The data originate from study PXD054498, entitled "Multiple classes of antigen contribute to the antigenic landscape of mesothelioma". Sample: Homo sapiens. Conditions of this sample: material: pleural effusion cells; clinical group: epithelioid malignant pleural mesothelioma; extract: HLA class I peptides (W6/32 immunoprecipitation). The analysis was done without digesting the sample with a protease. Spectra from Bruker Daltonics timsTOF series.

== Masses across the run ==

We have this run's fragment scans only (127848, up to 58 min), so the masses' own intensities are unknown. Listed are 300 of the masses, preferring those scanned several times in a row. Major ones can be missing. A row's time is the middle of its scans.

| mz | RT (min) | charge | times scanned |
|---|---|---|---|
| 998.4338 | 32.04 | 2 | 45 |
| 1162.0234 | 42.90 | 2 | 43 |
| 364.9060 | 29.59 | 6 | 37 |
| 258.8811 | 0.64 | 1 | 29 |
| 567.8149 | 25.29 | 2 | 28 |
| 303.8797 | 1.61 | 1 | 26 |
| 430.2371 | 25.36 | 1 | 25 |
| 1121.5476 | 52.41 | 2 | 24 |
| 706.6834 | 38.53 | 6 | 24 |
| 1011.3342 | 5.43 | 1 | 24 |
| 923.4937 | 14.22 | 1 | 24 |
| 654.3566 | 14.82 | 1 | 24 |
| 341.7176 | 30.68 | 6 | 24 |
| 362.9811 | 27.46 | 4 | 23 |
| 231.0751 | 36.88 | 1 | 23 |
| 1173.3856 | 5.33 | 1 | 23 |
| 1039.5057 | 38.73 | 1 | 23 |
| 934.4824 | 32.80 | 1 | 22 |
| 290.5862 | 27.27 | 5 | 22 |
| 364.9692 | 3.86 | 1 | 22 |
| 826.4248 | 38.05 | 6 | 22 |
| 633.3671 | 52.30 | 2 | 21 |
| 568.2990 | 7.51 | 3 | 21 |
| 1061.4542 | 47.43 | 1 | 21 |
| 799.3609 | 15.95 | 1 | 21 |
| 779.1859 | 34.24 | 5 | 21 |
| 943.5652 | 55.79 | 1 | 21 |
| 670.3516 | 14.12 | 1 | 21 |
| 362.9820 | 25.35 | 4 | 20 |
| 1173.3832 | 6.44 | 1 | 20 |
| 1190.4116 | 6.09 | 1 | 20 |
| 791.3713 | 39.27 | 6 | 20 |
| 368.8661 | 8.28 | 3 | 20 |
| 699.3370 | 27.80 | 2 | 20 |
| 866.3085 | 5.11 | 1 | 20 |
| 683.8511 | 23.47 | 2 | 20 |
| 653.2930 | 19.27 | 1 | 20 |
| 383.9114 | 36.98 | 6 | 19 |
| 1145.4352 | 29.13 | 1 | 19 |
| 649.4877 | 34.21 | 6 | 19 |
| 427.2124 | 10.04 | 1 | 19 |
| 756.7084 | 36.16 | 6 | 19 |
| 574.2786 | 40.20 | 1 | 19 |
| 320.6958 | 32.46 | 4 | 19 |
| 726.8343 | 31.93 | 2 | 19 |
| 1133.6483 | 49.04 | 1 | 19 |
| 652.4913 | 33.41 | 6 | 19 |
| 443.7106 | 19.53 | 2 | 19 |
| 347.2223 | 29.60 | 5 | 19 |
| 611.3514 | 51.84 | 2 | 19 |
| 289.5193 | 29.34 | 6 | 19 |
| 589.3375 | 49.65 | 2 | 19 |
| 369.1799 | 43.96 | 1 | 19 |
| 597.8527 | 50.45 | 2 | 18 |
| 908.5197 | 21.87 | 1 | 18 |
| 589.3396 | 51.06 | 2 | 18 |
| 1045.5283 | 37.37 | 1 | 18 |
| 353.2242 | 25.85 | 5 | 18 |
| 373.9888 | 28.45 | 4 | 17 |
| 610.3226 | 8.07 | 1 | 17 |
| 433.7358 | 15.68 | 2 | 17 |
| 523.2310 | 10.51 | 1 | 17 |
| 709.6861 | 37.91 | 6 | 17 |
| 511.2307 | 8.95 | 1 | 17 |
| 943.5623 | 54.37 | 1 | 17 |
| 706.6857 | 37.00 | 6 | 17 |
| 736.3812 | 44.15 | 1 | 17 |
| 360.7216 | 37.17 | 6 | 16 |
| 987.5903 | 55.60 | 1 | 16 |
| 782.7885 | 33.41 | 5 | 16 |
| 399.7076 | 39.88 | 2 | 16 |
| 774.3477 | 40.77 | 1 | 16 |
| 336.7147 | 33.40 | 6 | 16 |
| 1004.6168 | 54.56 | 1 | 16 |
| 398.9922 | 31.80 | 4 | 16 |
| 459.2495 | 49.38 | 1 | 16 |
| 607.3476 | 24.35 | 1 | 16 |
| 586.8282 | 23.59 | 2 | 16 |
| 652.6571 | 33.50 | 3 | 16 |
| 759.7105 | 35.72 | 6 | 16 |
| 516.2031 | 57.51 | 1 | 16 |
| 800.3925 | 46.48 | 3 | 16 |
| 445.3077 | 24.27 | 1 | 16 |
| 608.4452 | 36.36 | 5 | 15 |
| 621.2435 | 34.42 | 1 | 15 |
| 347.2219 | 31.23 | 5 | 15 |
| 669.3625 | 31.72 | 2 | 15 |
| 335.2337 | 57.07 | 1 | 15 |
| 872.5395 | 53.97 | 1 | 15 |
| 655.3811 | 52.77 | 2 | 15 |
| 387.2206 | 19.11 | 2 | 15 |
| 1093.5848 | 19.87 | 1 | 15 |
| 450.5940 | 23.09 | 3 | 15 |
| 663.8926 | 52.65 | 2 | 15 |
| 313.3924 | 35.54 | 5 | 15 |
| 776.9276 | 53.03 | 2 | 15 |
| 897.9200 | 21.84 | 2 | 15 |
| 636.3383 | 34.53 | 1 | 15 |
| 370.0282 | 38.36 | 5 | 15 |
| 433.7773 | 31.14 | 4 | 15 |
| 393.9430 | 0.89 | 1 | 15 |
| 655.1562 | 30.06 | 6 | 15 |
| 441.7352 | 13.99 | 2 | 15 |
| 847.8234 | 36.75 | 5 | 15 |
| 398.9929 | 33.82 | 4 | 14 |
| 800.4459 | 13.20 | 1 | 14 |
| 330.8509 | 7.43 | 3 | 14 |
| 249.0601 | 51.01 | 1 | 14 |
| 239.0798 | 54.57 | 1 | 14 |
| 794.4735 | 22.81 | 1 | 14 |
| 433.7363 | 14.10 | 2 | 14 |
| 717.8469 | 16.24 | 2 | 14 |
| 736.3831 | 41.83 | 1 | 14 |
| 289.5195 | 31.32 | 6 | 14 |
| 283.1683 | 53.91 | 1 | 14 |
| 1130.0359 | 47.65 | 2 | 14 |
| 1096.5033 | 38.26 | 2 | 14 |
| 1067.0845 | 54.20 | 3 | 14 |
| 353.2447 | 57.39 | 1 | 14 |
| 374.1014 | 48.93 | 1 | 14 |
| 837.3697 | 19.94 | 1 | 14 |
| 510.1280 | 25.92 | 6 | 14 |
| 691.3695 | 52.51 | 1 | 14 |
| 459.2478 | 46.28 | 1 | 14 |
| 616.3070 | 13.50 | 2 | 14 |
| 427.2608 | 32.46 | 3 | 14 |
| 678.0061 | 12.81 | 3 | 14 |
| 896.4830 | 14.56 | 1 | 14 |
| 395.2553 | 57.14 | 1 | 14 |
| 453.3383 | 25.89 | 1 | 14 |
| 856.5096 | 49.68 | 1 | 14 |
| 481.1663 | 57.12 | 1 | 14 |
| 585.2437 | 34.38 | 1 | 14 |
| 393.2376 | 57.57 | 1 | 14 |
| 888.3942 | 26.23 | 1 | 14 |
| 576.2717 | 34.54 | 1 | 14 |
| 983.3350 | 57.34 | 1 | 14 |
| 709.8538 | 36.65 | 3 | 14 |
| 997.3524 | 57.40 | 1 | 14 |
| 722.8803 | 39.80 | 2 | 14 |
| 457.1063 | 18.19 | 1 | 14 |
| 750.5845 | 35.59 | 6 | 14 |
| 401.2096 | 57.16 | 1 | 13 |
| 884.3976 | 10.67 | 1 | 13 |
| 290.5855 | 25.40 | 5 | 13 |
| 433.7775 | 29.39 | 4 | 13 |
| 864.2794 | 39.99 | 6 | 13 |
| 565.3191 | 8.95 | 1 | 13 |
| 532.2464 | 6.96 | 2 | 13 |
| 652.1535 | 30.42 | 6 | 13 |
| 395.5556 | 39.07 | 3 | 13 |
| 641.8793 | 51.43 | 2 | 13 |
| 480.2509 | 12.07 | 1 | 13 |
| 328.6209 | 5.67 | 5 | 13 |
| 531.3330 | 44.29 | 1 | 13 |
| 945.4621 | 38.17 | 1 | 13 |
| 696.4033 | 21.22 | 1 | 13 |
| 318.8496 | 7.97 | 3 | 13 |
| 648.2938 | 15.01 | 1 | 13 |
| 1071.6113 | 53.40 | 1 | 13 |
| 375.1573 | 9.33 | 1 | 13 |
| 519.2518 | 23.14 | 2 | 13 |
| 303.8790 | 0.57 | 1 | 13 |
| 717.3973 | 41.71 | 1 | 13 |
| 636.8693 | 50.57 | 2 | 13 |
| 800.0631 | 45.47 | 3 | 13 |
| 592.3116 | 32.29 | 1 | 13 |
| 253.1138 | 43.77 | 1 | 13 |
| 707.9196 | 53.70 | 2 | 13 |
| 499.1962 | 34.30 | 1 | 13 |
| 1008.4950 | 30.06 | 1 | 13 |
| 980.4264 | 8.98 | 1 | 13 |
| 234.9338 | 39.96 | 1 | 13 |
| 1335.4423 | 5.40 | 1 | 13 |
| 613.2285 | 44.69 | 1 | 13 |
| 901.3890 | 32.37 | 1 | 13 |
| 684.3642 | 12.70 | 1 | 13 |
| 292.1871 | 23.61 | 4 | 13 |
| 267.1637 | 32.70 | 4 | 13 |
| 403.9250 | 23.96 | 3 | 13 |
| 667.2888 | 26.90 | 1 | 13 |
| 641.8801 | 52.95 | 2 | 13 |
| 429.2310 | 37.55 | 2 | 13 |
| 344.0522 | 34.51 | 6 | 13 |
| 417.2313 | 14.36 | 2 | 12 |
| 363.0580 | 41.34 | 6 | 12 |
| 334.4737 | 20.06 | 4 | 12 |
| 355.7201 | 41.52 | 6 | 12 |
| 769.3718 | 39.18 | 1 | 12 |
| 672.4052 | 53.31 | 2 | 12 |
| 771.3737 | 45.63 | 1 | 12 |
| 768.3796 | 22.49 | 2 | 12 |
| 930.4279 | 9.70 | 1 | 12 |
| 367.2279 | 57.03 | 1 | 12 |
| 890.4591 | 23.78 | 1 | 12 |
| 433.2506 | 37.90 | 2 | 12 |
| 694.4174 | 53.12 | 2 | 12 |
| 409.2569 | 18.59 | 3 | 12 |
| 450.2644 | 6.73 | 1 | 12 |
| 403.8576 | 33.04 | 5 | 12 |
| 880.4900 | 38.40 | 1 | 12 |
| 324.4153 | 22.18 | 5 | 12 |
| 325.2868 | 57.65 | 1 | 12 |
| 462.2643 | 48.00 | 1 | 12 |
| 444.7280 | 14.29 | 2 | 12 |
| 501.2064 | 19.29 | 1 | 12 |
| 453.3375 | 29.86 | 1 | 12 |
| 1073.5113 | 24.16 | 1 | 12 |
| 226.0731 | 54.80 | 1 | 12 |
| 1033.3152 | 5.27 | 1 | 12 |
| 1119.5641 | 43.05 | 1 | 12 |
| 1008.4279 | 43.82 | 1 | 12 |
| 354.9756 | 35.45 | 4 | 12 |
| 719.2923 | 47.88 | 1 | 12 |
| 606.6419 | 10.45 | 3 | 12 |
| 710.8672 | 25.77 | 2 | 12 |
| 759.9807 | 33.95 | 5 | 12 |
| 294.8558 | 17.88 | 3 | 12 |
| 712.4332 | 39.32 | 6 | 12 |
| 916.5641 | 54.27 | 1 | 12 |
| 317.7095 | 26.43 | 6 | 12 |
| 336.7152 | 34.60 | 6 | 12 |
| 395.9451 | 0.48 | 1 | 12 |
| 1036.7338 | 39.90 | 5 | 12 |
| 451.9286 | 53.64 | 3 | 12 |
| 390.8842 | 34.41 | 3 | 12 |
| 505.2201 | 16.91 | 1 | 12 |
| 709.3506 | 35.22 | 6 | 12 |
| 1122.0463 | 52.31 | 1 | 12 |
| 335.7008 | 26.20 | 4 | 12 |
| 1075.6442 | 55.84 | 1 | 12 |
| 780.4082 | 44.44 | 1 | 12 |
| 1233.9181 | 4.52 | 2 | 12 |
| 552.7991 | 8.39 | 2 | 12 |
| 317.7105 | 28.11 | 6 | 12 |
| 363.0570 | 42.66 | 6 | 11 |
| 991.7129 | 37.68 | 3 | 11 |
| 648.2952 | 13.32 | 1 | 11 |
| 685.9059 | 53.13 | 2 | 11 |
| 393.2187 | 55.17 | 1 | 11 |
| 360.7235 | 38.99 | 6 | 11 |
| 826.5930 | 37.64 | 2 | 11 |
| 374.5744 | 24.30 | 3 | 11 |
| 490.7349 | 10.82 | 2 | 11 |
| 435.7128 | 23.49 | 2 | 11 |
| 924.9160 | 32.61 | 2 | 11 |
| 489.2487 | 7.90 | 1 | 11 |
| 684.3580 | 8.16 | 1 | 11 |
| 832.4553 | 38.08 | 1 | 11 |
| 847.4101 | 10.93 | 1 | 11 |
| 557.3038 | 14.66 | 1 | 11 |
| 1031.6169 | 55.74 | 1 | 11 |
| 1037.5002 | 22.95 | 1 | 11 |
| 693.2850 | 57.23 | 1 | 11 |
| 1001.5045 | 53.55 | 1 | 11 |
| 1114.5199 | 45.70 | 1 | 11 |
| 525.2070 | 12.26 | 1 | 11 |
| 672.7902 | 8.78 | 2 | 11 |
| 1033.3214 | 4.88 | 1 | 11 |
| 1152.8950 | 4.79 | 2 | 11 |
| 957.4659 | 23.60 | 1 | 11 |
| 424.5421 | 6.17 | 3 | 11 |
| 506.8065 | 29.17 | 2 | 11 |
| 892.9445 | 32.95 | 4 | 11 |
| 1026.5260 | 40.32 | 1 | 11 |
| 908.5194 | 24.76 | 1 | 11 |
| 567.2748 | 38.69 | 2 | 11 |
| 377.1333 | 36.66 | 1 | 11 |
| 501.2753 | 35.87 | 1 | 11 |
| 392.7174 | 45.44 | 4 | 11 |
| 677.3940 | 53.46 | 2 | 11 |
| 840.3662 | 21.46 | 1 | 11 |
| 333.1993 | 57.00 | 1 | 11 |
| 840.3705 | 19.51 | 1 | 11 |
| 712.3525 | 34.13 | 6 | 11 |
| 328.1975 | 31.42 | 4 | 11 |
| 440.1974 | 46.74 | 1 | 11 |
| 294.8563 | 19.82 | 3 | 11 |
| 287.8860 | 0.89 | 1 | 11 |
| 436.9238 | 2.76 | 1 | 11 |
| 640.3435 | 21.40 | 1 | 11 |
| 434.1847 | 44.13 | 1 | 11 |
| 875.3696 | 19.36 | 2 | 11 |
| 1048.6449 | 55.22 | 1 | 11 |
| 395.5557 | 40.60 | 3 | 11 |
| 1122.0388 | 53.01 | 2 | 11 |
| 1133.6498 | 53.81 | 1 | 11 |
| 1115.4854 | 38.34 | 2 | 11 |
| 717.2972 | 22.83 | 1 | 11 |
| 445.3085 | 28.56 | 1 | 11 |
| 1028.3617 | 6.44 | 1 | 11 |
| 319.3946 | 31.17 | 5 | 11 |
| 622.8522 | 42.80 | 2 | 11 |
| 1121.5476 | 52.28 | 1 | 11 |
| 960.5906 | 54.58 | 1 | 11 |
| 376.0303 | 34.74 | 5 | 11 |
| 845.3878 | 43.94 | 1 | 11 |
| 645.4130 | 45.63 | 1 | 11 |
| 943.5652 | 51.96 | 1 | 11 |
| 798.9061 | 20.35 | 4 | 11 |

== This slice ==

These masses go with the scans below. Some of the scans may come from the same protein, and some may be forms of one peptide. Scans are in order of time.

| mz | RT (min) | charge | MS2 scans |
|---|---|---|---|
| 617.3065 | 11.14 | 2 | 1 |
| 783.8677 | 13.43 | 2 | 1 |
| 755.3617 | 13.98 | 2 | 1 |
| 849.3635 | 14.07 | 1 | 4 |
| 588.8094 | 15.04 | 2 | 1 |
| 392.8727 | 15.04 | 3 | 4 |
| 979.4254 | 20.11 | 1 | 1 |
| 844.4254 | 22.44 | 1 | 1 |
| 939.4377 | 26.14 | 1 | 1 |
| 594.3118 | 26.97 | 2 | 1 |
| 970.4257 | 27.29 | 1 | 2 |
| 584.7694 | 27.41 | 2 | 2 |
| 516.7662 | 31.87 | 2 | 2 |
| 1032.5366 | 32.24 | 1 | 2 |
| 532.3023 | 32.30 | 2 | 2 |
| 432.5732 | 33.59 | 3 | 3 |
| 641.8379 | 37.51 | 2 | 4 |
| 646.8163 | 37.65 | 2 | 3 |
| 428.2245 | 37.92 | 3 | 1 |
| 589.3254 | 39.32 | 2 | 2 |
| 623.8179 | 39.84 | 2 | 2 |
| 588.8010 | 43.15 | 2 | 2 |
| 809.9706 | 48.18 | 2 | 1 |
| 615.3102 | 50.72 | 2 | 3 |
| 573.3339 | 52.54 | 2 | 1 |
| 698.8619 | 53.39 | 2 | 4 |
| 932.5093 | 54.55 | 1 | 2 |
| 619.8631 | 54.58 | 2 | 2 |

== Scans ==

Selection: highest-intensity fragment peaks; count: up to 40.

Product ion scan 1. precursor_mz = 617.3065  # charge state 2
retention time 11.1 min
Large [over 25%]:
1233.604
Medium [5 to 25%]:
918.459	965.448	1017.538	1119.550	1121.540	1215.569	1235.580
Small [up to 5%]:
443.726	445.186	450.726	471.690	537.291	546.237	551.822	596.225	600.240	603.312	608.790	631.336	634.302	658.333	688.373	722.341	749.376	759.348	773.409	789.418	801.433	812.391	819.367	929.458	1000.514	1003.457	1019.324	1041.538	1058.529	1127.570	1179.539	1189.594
Peak labels: 688.373 -> y5+; 789.418 -> y6+; 918.459 -> y7+; 1017.538 -> y8+; 445.186 -> b4+; 546.237 -> b5+; 965.448 -> b8+; 450.726 -> y7-H2O++; 1000.514 -> y8-NH3+; 608.790 -> precursor-NH3++; 1233.604 -> precursor+
Match: SEVETKYQHL (almost certain)
Source protein: Early endosome antigen 1 (EEA1, Q15075)

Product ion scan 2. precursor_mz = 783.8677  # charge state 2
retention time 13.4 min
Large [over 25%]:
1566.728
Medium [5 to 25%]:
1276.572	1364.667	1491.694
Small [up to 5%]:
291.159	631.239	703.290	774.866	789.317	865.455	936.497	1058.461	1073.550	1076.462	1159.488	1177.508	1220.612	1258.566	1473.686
Peak labels: 291.159 -> y3+; 865.455 -> y9+; 936.497 -> y10+; 1073.550 -> y11+; 1220.612 -> y12+; 1364.667 -> y14+; 631.239 -> b6+; 789.317 -> b8+; 1076.462 -> b11+; 1177.508 -> b12+; 1276.572 -> b13+; 1491.694 -> b15+; 1058.461 -> b11-H2O+; 1159.488 -> b12-H2O+; 1258.566 -> b13-H2O+; 1473.686 -> b15-H2O+; 774.866 -> precursor-H2O++; 1566.728 -> precursor+
Match: SDGSFHASSSLTVKSG (almost certain)
Source protein: IgG receptor FcRn large subunit p51 (FCGRT, P55899)

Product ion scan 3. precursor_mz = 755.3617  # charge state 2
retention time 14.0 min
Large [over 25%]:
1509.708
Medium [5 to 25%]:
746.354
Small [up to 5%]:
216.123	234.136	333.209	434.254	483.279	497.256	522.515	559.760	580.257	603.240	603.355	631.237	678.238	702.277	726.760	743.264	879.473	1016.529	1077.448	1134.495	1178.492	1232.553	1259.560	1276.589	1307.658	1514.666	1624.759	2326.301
Compared with scan 2, this peptide measures about 57.01 Da lighter. Shared peaks include that scan's b6+ and b13+. Moved by the same mass: that scan's y10+ to 879.473 (y9+ here), y11+ to 1016.529 (y10+ here), y14+ to 1307.658 (y13+ here).
Peak labels: 234.136 -> y2+; 333.209 -> y3+; 434.254 -> y4+; 879.473 -> y9+; 1016.529 -> y10+; 1307.658 -> y13+; 631.237 -> b6+; 702.277 -> b7+; 1276.589 -> b13+; 580.257 -> b12-H2O++; 603.240 -> a6+; 746.354 -> precursor-H2O++; 1509.708 -> precursor+
Match: SDGSFHASSSLTVKS (almost certain)
Source protein: IgG receptor FcRn large subunit p51 (FCGRT, P55899)

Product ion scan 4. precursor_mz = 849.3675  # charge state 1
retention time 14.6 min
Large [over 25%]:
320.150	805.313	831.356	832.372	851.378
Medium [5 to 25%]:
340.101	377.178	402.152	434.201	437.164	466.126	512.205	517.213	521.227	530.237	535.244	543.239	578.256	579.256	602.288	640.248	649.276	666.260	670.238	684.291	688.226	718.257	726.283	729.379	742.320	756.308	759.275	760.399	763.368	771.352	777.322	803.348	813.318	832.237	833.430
Peak labels: 320.150 -> y3+; 377.178 -> y4+; 434.201 -> y5+; 521.227 -> y6+; 578.256 -> y7+; 649.276 -> y8+; 530.237 -> b7+; 684.291 -> b9+; 512.205 -> b7-H2O+; 666.260 -> b9-H2O+; 831.356 -> precursor-H2O+; 832.372 -> precursor-NH3+
Match: AEAGSGGPGF (almost certain)
Source protein: DnaJ homolog subfamily B member 2 (DNAJB2, P25686)

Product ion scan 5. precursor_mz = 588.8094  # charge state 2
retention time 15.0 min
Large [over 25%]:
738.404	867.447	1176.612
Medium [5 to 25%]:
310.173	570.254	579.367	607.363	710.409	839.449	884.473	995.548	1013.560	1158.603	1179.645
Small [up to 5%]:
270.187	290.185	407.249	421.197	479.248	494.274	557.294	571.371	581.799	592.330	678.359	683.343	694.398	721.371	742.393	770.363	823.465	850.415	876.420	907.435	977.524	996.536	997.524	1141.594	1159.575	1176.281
Peak labels: 310.173 -> y2+; 570.254 -> y4+; 683.343 -> y5+; 770.363 -> y6+; 907.435 -> y7+; 270.187 -> b2+; 407.249 -> b3+; 494.274 -> b4+; 607.363 -> b5+; 738.404 -> b6+; 867.447 -> b7+; 995.548 -> b8+; 421.197 -> y3-H2O+; 721.371 -> b6-NH3+; 850.415 -> b7-NH3+; 977.524 -> b8-H2O+; 579.367 -> a5+; 710.409 -> a6+; 839.449 -> a7+; 1176.612 -> precursor+; 996.536 -> b8+ isotope; 997.524 -> b8+ 2nd isotope
Match: RIHSLMEKY (almost certain)
Source protein: Probable ATP-dependent RNA helicase DDX60 (DDX60, Q8IY21)

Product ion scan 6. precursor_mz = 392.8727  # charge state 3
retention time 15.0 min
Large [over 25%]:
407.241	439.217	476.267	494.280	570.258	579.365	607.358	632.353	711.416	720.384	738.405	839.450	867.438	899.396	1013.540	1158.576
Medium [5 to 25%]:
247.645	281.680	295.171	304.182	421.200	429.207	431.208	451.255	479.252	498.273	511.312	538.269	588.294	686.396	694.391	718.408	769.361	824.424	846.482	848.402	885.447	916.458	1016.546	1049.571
Same neutral mass as scan 5, in a different charge state and at about the same time. The peaks in common include scan 5's b3+, b4+, b5+, b6+, b7+ and y4+.
Peak labels: 439.217 -> y3+; 570.258 -> y4+; 407.241 -> b3+; 494.280 -> b4+; 247.645 -> b4++; 607.358 -> b5+; 304.182 -> b5++; 738.405 -> b6+; 867.438 -> b7+; 498.273 -> b8++; 421.200 -> y3-H2O+; 476.267 -> b4-H2O+; 295.171 -> b5-H2O++; 720.384 -> b6-H2O+; 579.365 -> a5+; 839.450 -> a7+
Match: RIHSLMEKY (almost certain)
Source protein: Probable ATP-dependent RNA helicase DDX60 (DDX60, Q8IY21)

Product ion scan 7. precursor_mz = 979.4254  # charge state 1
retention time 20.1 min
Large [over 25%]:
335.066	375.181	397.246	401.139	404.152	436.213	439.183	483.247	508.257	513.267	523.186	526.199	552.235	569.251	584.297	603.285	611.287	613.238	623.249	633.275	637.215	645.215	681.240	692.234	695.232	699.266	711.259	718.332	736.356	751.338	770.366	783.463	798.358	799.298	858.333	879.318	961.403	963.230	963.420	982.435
Peak labels: 439.183 -> y3+; 526.199 -> y4+; 736.356 -> y6+; 798.358 -> b8+; 718.332 -> y6-H2O+; 436.213 -> b5-H2O+; 770.366 -> a8+; 961.403 -> precursor-H2O+
Match: GEGPLSQEY (highly likely)
Source protein: Fibronectin type-III domain-containing protein 3A (FNDC3A, Q9Y2H6)

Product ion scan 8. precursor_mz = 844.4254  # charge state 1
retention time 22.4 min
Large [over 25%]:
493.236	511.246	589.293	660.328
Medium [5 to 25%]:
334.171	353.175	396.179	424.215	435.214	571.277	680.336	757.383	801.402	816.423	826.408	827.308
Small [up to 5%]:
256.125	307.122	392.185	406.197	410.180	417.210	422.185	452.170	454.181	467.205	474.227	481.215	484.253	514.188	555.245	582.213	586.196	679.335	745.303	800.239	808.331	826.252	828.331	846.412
Peak labels: 334.171 -> y3+; 435.214 -> y4+; 589.293 -> y6+; 660.328 -> y7+; 757.383 -> y8+; 256.125 -> b3+; 353.175 -> b4+; 511.246 -> b6+; 679.335 -> b8+; 417.210 -> y4-H2O+; 474.227 -> y5-H2O+; 571.277 -> y6-H2O+; 392.185 -> b5-H2O+; 493.236 -> b6-H2O+; 826.408 -> precursor-H2O+; 424.215 -> internal-PAPGT
Match: SPAPGTPAF (highly likely)
Source protein: IgG receptor FcRn large subunit p51 (FCGRT, P55899)

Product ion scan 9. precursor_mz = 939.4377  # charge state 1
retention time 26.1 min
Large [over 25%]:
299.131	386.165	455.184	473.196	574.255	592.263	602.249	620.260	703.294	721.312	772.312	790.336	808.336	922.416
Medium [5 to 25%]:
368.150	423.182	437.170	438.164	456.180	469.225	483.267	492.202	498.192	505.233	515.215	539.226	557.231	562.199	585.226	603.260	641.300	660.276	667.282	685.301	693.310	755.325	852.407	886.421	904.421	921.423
Peak labels: 641.300 -> y6+; 852.407 -> y8+; 299.131 -> b3+; 386.165 -> b4+; 473.196 -> b5+; 620.260 -> b6+; 721.312 -> b7+; 808.336 -> b8+; 368.150 -> b4-H2O+; 455.184 -> b5-H2O+; 456.180 -> b5-NH3+; 602.249 -> b6-H2O+; 703.294 -> b7-H2O+; 790.336 -> b8-H2O+; 592.263 -> a6+; 693.310 -> a7+; 921.423 -> precursor-H2O+; 922.416 -> precursor-NH3+; 423.182 -> internal-SSFT; 603.260 -> b6-H2O+ isotope
Match: SPNSSFTSL (almost certain)
Source protein: Hematopoietically-expressed homeobox protein HHEX (HHEX, Q03014)

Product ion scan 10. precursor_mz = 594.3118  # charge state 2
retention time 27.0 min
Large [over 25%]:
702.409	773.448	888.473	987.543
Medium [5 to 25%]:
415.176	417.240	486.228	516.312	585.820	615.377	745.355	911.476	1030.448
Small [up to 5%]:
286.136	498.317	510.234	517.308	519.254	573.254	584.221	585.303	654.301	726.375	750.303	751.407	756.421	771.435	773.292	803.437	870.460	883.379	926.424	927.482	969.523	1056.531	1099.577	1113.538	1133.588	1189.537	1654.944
Peak labels: 417.240 -> y3+; 516.312 -> y4+; 615.377 -> y5+; 702.409 -> y6+; 773.448 -> y7+; 888.473 -> y8+; 987.543 -> y9+; 415.176 -> b4+; 573.254 -> b6+; 927.482 -> b9+; 1056.531 -> b10+; 756.421 -> y7-NH3+; 870.460 -> y8-H2O+; 969.523 -> y9-H2O+; 1099.577 -> y10-NH3+; 654.301 -> b7-H2O+; 585.303 -> precursor-H2O++; 286.136 -> internal-VDA; 517.308 -> y4+ isotope
Match: AEVDASVVREI (almost certain)
Source protein: Cytochrome b-c1 complex subunit 1, mitochondrial (UQCRC1, P31930)

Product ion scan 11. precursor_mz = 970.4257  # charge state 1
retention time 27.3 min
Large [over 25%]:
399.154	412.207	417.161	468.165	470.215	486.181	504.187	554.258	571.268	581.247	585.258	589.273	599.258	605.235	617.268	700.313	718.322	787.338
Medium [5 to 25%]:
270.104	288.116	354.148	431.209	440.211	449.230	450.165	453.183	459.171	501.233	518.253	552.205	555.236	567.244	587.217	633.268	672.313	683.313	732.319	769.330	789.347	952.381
Peak labels: 683.313 -> y6+; 288.116 -> b3+; 417.161 -> b4+; 504.187 -> b5+; 617.268 -> b6+; 718.322 -> b7+; 449.230 -> y4-H2O+; 399.154 -> b4-H2O+; 486.181 -> b5-H2O+; 599.258 -> b6-H2O+; 700.313 -> b7-H2O+; 787.338 -> b8-H2O+; 589.273 -> a6+; 431.209 -> internal-ESIT
Match: SEAESITSF (almost certain)
Source protein: Protein polybromo-1 (PBRM1, Q86U86)

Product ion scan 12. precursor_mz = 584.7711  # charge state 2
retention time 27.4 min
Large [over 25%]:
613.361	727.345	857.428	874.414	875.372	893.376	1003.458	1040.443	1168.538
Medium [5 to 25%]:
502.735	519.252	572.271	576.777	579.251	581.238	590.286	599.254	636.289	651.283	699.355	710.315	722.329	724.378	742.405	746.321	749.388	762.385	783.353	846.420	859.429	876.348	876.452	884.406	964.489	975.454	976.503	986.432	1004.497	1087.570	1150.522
Peak labels: 579.251 -> y4+; 893.376 -> y7+; 1040.443 -> y8+; 519.252 -> b4+; 590.286 -> b5+; 727.345 -> b6+; 874.414 -> b7+; 1003.458 -> b8+; 875.372 -> y7-H2O+; 876.348 -> y7-NH3+; 572.271 -> b5-H2O+; 710.315 -> b6-NH3+; 986.432 -> b8-NH3+; 699.355 -> a6+; 846.420 -> a7+; 975.454 -> a8+; 1168.538 -> precursor+
Match: KFQDAHFEF (almost certain)
Source protein: Probable ATP-dependent RNA helicase DDX60 (DDX60, Q8IY21)

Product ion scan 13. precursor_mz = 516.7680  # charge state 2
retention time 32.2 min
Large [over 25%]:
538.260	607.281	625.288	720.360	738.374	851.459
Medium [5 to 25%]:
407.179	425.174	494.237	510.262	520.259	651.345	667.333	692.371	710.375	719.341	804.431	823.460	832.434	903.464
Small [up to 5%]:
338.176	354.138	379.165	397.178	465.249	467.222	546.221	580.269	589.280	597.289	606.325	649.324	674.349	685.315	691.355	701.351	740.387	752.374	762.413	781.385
Peak labels: 425.174 -> b4+; 538.260 -> b5+; 625.288 -> b6+; 738.374 -> b7+; 851.459 -> b8+; 607.281 -> b6-H2O+; 720.360 -> b7-H2O+; 397.178 -> a4+; 510.262 -> a5+; 597.289 -> a6+; 710.375 -> a7+; 823.460 -> a8+; 338.176 -> internal-SHL; 354.138 -> internal-ESH; 467.222 -> internal-ESHL
Match: AESHLSLLY (almost certain)
Source protein: IgG receptor FcRn large subunit p51 (FCGRT, P55899)

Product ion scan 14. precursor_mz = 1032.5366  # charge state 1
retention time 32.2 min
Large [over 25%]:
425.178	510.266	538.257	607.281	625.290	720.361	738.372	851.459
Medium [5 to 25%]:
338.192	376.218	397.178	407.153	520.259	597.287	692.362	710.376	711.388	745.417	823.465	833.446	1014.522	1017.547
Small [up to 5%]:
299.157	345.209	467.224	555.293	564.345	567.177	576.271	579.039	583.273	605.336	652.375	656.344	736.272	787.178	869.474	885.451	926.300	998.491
The same neutral mass as scan 13, in a different charge state and at about the same time. The peaks in common include that scan's b4+, b5+, b6+, b7+ and b8+.
Peak labels: 745.417 -> y6+; 425.178 -> b4+; 538.257 -> b5+; 625.290 -> b6+; 738.372 -> b7+; 851.459 -> b8+; 607.281 -> b6-H2O+; 720.361 -> b7-H2O+; 833.446 -> b8-H2O+; 397.178 -> a4+; 510.266 -> a5+; 597.287 -> a6+; 710.376 -> a7+; 823.465 -> a8+; 1014.522 -> precursor-H2O+; 467.224 -> internal-ESHL
Match: AESHLSLLY (almost certain)
Source protein: IgG receptor FcRn large subunit p51 (FCGRT, P55899)

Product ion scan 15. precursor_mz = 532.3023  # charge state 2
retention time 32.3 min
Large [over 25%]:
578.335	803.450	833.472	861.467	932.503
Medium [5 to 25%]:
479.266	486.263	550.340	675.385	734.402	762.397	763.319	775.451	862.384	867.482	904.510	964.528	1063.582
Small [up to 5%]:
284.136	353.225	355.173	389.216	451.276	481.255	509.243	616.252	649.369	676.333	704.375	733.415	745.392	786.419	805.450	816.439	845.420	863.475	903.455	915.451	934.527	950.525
Peak labels: 389.216 -> y3+; 486.263 -> y4+; 867.482 -> y7+; 964.528 -> y8+; 353.225 -> b3+; 578.335 -> b5+; 675.385 -> b6+; 861.467 -> b7+; 932.503 -> b8+; 550.340 -> a5+; 833.472 -> a7+; 904.510 -> a8+; 1063.582 -> precursor+; 284.136 -> internal-PW; 355.173 -> internal-PWA; 479.266 -> internal-PRPQ; 509.243 -> internal-PQPW; 762.397 -> internal-PRPQPW
Match: VPRPQPWAL (almost certain)
Source protein: IgG receptor FcRn large subunit p51 (FCGRT, P55899)

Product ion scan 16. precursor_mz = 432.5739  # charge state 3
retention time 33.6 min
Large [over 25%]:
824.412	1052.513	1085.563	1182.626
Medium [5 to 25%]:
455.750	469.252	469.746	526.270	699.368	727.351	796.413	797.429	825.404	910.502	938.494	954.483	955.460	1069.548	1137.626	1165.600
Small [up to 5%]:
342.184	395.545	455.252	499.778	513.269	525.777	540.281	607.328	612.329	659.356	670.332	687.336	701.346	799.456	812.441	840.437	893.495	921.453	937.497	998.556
Peak labels: 799.456 -> y6+; 998.556 -> y8+; 499.778 -> y8++; 1085.563 -> y9+; 1182.626 -> y10+; 937.497 -> b8+; 469.252 -> b8++; 910.502 -> y7-NH3+; 455.750 -> y7-NH3++; 1165.600 -> y10-NH3+; 540.281 -> internal-PSAQR
Match: LPSAQRFHINL (almost certain)
Source protein: Galectin-9 (LGALS9, O00182) (or a close relative)

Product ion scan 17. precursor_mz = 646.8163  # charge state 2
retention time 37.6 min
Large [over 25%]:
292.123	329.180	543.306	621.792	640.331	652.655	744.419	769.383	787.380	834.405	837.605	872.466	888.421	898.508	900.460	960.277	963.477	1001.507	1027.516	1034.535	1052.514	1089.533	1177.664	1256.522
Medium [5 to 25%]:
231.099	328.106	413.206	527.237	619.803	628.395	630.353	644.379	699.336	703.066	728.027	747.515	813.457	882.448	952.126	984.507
Peak labels: 292.123 -> y2+; 834.405 -> y7+; 1034.535 -> y9+; 787.380 -> b7+; 900.460 -> b8+; 1001.507 -> b9+; 328.106 -> b3-H2O+; 640.331 -> b6-H2O+; 769.383 -> b7-H2O+; 882.448 -> b8-H2O+; 984.507 -> b9-NH3+; 231.099 -> a2+; 872.466 -> a8+; 329.180 -> internal-KAE
Match: EESLKAELTSW (almost certain)
Source protein: Probable ATP-dependent RNA helicase DDX60 (DDX60, Q8IY21)

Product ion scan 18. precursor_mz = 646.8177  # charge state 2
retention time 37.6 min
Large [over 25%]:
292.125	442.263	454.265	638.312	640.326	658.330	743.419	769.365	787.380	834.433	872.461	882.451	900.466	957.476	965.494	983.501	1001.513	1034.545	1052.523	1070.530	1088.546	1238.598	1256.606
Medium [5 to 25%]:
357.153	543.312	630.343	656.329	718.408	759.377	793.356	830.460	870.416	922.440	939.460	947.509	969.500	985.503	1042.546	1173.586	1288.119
The same precursor as scan 17 and at about the same time. Recurring here: that scan's b7+, b8+, b9+, y2+ and y9+.
Peak labels: 292.125 -> y2+; 834.433 -> y7+; 947.509 -> y8+; 1034.545 -> y9+; 658.330 -> b6+; 787.380 -> b7+; 900.466 -> b8+; 1001.513 -> b9+; 1088.546 -> b10+; 640.326 -> b6-H2O+; 769.365 -> b7-H2O+; 882.451 -> b8-H2O+; 983.501 -> b9-H2O+; 1070.530 -> b10-H2O+; 630.343 -> a6+; 759.377 -> a7+; 872.461 -> a8+; 638.312 -> precursor-NH3++; 442.263 -> internal-LKAE
Match: EESLKAELTSW (almost certain)
Source protein: Probable ATP-dependent RNA helicase DDX60 (DDX60, Q8IY21)

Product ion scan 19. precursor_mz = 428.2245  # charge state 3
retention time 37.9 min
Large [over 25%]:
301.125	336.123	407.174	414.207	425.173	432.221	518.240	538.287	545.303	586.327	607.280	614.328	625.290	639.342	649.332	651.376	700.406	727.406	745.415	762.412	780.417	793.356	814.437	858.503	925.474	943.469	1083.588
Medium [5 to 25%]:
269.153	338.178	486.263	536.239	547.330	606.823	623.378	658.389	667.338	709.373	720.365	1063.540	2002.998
Peak labels: 269.153 -> y2+; 432.221 -> y3+; 545.303 -> y4+; 658.389 -> y5+; 745.415 -> y6+; 858.503 -> y7+; 425.173 -> b4+; 625.290 -> b6+; 414.207 -> y3-H2O+; 727.406 -> y6-H2O+; 607.280 -> b6-H2O+; 720.365 -> b7-H2O+; 338.178 -> internal-SHL
Match: AESHLSLLYHL (almost certain)
Source protein: IgG receptor FcRn large subunit p51 (FCGRT, P55899)

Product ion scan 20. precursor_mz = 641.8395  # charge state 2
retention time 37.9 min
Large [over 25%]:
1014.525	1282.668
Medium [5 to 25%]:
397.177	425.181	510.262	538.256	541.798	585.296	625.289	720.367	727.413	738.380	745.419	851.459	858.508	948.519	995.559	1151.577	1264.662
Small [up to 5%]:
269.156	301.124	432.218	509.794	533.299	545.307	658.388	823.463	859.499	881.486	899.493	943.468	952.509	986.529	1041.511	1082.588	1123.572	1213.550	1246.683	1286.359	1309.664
Same neutral mass as scan 19, at another charge and at about the same time. Shared peaks include that scan's b4+, b6+, y2+, y3+, y4+, y5+, y6+ and y7+.
Peak labels: 269.156 -> y2+; 432.218 -> y3+; 545.307 -> y4+; 658.388 -> y5+; 745.419 -> y6+; 858.508 -> y7+; 995.559 -> y8+; 1082.588 -> y9+; 541.798 -> y9++; 425.181 -> b4+; 538.256 -> b5+; 625.289 -> b6+; 738.380 -> b7+; 851.459 -> b8+; 1014.525 -> b9+; 1151.577 -> b10+; 727.413 -> y6-H2O+; 720.367 -> b7-H2O+; 397.177 -> a4+; 510.262 -> a5+; 823.463 -> a8+; 986.529 -> a9+; 1123.572 -> a10+; 1282.668 -> precursor+; 301.124 -> internal-YH; 859.499 -> y7+ isotope
Match: AESHLSLLYHL (almost certain)
Source protein: IgG receptor FcRn large subunit p51 (FCGRT, P55899)

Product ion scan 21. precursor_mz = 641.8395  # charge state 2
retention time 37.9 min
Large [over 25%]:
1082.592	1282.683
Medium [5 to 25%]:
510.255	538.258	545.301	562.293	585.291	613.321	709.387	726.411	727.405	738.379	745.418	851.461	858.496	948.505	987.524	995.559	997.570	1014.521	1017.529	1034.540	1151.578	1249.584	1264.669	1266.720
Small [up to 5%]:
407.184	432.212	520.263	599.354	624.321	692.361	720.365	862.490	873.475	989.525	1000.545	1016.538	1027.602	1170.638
Same precursor as scan 20 and at about the same time. Recurring here: that scan's b9+, b10+, y3+, y4+, y6+, y7+, y8+ and y9+.
Peak labels: 432.212 -> y3+; 545.301 -> y4+; 745.418 -> y6+; 858.496 -> y7+; 995.559 -> y8+; 1082.592 -> y9+; 538.258 -> b5+; 738.379 -> b7+; 851.461 -> b8+; 1014.521 -> b9+; 1151.578 -> b10+; 727.405 -> y6-H2O+; 720.365 -> b7-H2O+; 1282.683 -> precursor+
Match: AESHLSLLYHL (almost certain)
Source protein: IgG receptor FcRn large subunit p51 (FCGRT, P55899)

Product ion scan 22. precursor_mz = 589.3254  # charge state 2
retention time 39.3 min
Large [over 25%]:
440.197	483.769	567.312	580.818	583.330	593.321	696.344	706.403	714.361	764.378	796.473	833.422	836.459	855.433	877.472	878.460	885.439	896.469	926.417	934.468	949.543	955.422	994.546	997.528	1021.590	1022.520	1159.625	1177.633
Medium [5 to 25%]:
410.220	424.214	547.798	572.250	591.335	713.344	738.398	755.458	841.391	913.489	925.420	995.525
Peak labels: 593.321 -> y5+; 706.403 -> y6+; 714.361 -> b6+; 913.489 -> b8+; 567.312 -> b5-H2O+; 696.344 -> b6-H2O+; 896.469 -> b8-NH3+; 994.546 -> b9-H2O+; 995.525 -> b9-NH3+; 580.818 -> precursor-NH3++; 1177.633 -> precursor+
Match: QETLLEKAVF (highly likely)
Source protein: Zinc finger protein 33A (ZNF33A, Q06730) (or a close relative)

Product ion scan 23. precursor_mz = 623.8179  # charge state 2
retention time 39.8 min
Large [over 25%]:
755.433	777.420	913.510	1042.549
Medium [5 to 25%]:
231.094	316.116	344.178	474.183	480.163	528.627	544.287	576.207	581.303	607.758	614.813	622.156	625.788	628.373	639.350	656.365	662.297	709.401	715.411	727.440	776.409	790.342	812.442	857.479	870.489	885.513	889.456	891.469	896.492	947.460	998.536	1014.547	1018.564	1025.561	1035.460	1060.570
Peak labels: 947.460 -> y8+; 1060.570 -> y9+; 656.365 -> b6+; 755.433 -> b7+; 812.442 -> b8+; 913.510 -> b9+; 1042.549 -> b10+; 316.116 -> y2-H2O+; 474.183 -> y4-H2O+; 639.350 -> b6-NH3+; 896.492 -> b9-NH3+; 628.373 -> a6+; 727.440 -> a7+; 885.513 -> a9+; 1014.547 -> a10+; 614.813 -> precursor-H2O++; 231.094 -> internal-TE
Match: GELSRLVGTEW (almost certain)
Source protein: Protein polybromo-1 (PBRM1, Q86U86)

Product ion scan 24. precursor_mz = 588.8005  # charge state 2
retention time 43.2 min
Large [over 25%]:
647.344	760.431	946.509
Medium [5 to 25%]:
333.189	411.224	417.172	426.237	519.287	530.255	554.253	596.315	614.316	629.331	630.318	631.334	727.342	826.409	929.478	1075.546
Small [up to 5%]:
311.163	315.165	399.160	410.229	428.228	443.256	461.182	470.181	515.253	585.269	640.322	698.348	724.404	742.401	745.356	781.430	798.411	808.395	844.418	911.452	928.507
Peak labels: 333.189 -> y2+; 519.287 -> y4+; 647.344 -> y5+; 760.431 -> y6+; 946.509 -> y7+; 1075.546 -> y8+; 417.172 -> b3+; 530.255 -> b4+; 844.418 -> b7+; 629.331 -> y5-H2O+; 630.318 -> y5-NH3+; 929.478 -> y7-NH3+; 399.160 -> b3-H2O+; 727.342 -> b6-H2O+; 826.409 -> b7-H2O+; 315.165 -> internal-QSV; 428.228 -> internal-WLQ; 443.256 -> internal-QSVK; 515.253 -> internal-WLQS
Match: TEWLQSVKW (almost certain)
Source protein: Probable ATP-dependent RNA helicase DDX60 (DDX60, Q8IY21)

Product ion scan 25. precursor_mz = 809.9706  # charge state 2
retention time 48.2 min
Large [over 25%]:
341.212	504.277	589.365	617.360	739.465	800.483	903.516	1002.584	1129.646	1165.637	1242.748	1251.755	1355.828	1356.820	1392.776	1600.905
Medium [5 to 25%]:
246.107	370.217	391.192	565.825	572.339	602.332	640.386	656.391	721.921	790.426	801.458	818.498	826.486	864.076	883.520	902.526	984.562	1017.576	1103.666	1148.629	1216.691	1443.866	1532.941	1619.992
Peak labels: 818.498 -> y8+; 1002.584 -> y10+; 1165.637 -> y11+; 1392.776 -> y14+; 341.212 -> b4+; 617.360 -> b6+; 801.458 -> b8+; 1129.646 -> b11+; 1242.748 -> b12+; 1355.828 -> b13+; 721.921 -> b14++; 246.107 -> y3-H2O+; 800.483 -> y8-H2O+; 984.562 -> y10-H2O+; 1148.629 -> y11-NH3+; 589.365 -> a6+; 391.192 -> internal-GGLY; 1356.820 -> b13+ isotope
Match: ILGGLYPSKSILLSGT (almost certain)
Source protein: Galectin-9 (LGALS9, O00182)

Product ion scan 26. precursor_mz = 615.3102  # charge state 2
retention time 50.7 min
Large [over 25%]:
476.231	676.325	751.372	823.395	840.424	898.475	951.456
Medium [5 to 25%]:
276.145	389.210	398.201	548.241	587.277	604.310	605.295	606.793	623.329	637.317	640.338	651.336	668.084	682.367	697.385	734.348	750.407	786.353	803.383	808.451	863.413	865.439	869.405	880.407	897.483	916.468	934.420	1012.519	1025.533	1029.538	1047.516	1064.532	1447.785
Peak labels: 1029.538 -> y8+; 605.295 -> b5+; 676.325 -> b6+; 823.395 -> b7+; 951.456 -> b8+; 476.231 -> b8++; 1064.532 -> b9+; 865.439 -> y7-NH3+; 1012.519 -> y8-NH3+; 587.277 -> b5-H2O+; 934.420 -> b8-NH3+; 1047.516 -> b9-NH3+; 606.793 -> precursor-NH3++
Match: AEFKEAFQLF (highly likely)
Source protein: Myosin light polypeptide 6 (MYL6, P60660)

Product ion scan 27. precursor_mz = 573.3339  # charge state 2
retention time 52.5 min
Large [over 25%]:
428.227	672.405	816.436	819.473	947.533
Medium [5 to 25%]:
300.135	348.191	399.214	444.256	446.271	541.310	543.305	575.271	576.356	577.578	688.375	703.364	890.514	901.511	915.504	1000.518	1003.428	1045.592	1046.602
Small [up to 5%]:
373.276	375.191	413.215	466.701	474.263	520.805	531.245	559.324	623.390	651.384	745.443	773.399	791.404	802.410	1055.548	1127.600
Peak labels: 373.276 -> y3+; 672.405 -> y6+; 819.473 -> y7+; 890.514 -> y8+; 947.533 -> y9+; 1046.602 -> y10+; 474.263 -> b5+; 773.399 -> b8+; 446.271 -> a5+; 300.135 -> internal-PMA; 428.227 -> internal-PMAK; 444.256 -> internal-MAKL; 541.310 -> internal-PMAKL
Match: VVGAFPMAKLL (almost certain)
Source protein: Optic atrophy 3 protein (OPA3, Q9H6K4)

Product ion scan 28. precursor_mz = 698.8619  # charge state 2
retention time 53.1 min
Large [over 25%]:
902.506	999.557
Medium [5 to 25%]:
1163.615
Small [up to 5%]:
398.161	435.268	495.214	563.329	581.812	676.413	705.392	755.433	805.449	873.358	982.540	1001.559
Peak labels: 435.268 -> y3+; 563.329 -> y4+; 676.413 -> y5+; 805.449 -> y6+; 902.506 -> y7+; 999.557 -> y8+; 581.812 -> y9++; 398.161 -> b3+; 495.214 -> b4+; 982.540 -> y8-NH3+
Match: SFYPPELQLRF (almost certain)
Source protein: IgG receptor FcRn large subunit p51 (FCGRT, P55899)

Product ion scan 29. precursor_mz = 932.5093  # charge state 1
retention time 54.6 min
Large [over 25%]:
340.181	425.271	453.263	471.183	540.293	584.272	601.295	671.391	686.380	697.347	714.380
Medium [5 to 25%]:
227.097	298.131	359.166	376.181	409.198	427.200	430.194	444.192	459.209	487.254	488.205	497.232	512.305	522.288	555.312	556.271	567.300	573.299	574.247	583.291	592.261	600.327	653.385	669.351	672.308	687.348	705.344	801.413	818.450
Peak labels: 671.391 -> y6+; 818.450 -> y7+; 359.166 -> b3+; 488.205 -> b4+; 601.295 -> b5+; 714.380 -> b6+; 801.413 -> b7+; 653.385 -> y6-H2O+; 471.183 -> b4-NH3+; 583.291 -> b5-H2O+; 584.272 -> b5-NH3+; 697.347 -> b6-NH3+; 573.299 -> a5+; 686.380 -> a6+; 227.097 -> internal-PE; 340.181 -> internal-PEL; 453.263 -> internal-PELL; 487.254 -> internal-FPEL; 540.293 -> internal-PELLS
Match: NFPELLSL (almost certain)
Source protein: Probable ATP-dependent RNA helicase DDX60 (DDX60, Q8IY21) (or a close relative)

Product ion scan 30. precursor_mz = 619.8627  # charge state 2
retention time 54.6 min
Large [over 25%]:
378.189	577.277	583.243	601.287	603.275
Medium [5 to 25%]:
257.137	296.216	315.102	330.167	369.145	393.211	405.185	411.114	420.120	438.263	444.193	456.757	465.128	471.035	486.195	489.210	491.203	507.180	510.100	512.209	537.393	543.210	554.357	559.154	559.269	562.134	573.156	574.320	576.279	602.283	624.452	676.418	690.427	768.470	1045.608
Peak labels: no assignments
Match: none found

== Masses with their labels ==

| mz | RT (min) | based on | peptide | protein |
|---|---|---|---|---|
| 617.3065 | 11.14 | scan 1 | SEVETKYQHL | EEA1 |
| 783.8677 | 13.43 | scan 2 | SDGSFHASSSLTVKSG | FCGRT |
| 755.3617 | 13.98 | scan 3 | SDGSFHASSSLTVKS | FCGRT |
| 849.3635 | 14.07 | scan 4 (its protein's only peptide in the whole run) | AEAGSGGPGF | DNAJB2 (rests on one peptide) |
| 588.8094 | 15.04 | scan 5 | RIHSLMEKY | DDX60 |
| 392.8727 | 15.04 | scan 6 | RIHSLMEKY | DDX60 |
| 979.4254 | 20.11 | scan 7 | GEGPLSQEY | FNDC3A |
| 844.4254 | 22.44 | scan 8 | SPAPGTPAF | FCGRT |
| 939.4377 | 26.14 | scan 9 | SPNSSFTSL | HHEX |
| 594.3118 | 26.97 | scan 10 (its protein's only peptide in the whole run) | AEVDASVVREI | UQCRC1 (rests on one peptide) |
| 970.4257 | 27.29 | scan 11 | SEAESITSF | PBRM1 |
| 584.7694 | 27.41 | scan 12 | KFQDAHFEF | DDX60 |
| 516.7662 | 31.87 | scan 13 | AESHLSLLY | FCGRT |
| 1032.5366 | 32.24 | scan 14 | AESHLSLLY | FCGRT |
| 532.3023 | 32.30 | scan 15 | VPRPQPWAL | FCGRT |
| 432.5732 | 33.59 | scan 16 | LPSAQRFHINL | LGALS9 (or a close relative) |
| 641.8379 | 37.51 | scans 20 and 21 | AESHLSLLYHL | FCGRT |
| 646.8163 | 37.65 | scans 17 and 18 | EESLKAELTSW | DDX60 |
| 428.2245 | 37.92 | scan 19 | AESHLSLLYHL | FCGRT |
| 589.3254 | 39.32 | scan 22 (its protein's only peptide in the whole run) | QETLLEKAVF | ZNF33A (or a close relative) (rests on one peptide) |
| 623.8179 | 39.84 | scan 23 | GELSRLVGTEW | PBRM1 |
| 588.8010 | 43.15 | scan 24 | TEWLQSVKW | DDX60 |
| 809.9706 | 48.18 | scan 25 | ILGGLYPSKSILLSGT | LGALS9 |
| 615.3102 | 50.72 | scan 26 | AEFKEAFQLF | MYL6 |
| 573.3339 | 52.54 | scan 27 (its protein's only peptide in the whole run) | VVGAFPMAKLL | OPA3 (rests on one peptide) |
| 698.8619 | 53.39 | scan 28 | SFYPPELQLRF | FCGRT |
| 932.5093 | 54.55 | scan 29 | NFPELLSL | DDX60 (or a close relative) |
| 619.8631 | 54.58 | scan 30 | unknown | - |

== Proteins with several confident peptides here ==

- Scans 2, 3, 8, 13, 14, 15, 19, 20, 21 and 28: 7 peptides of IgG receptor FcRn large subunit p51 (FCGRT, P55899). These scans cover residues 3-11, 24-34, 39-47, 225-235 and 253-268 of its 365 residues.
- Scans 5, 6, 12, 17, 18, 24 and 29: 5 peptides of Probable ATP-dependent RNA helicase DDX60 (DDX60, Q8IY21). These scans cover residues 96-103, 675-683, 928-936, 1073-1083 and 1499-1507 of its 1712 residues. 1 of the peptides could also come from a close relative.
- Scans 11 and 23: 2 peptides of Protein polybromo-1 (PBRM1, Q86U86). These scans cover residues 371-379 and 1407-1417 of its 1689 residues.
- Scans 16 and 25: 2 peptides of Galectin-9 (LGALS9, O00182). These scans cover residues 231-246 and 248-258 of its 355 residues. 1 of the peptides could also come from a close relative.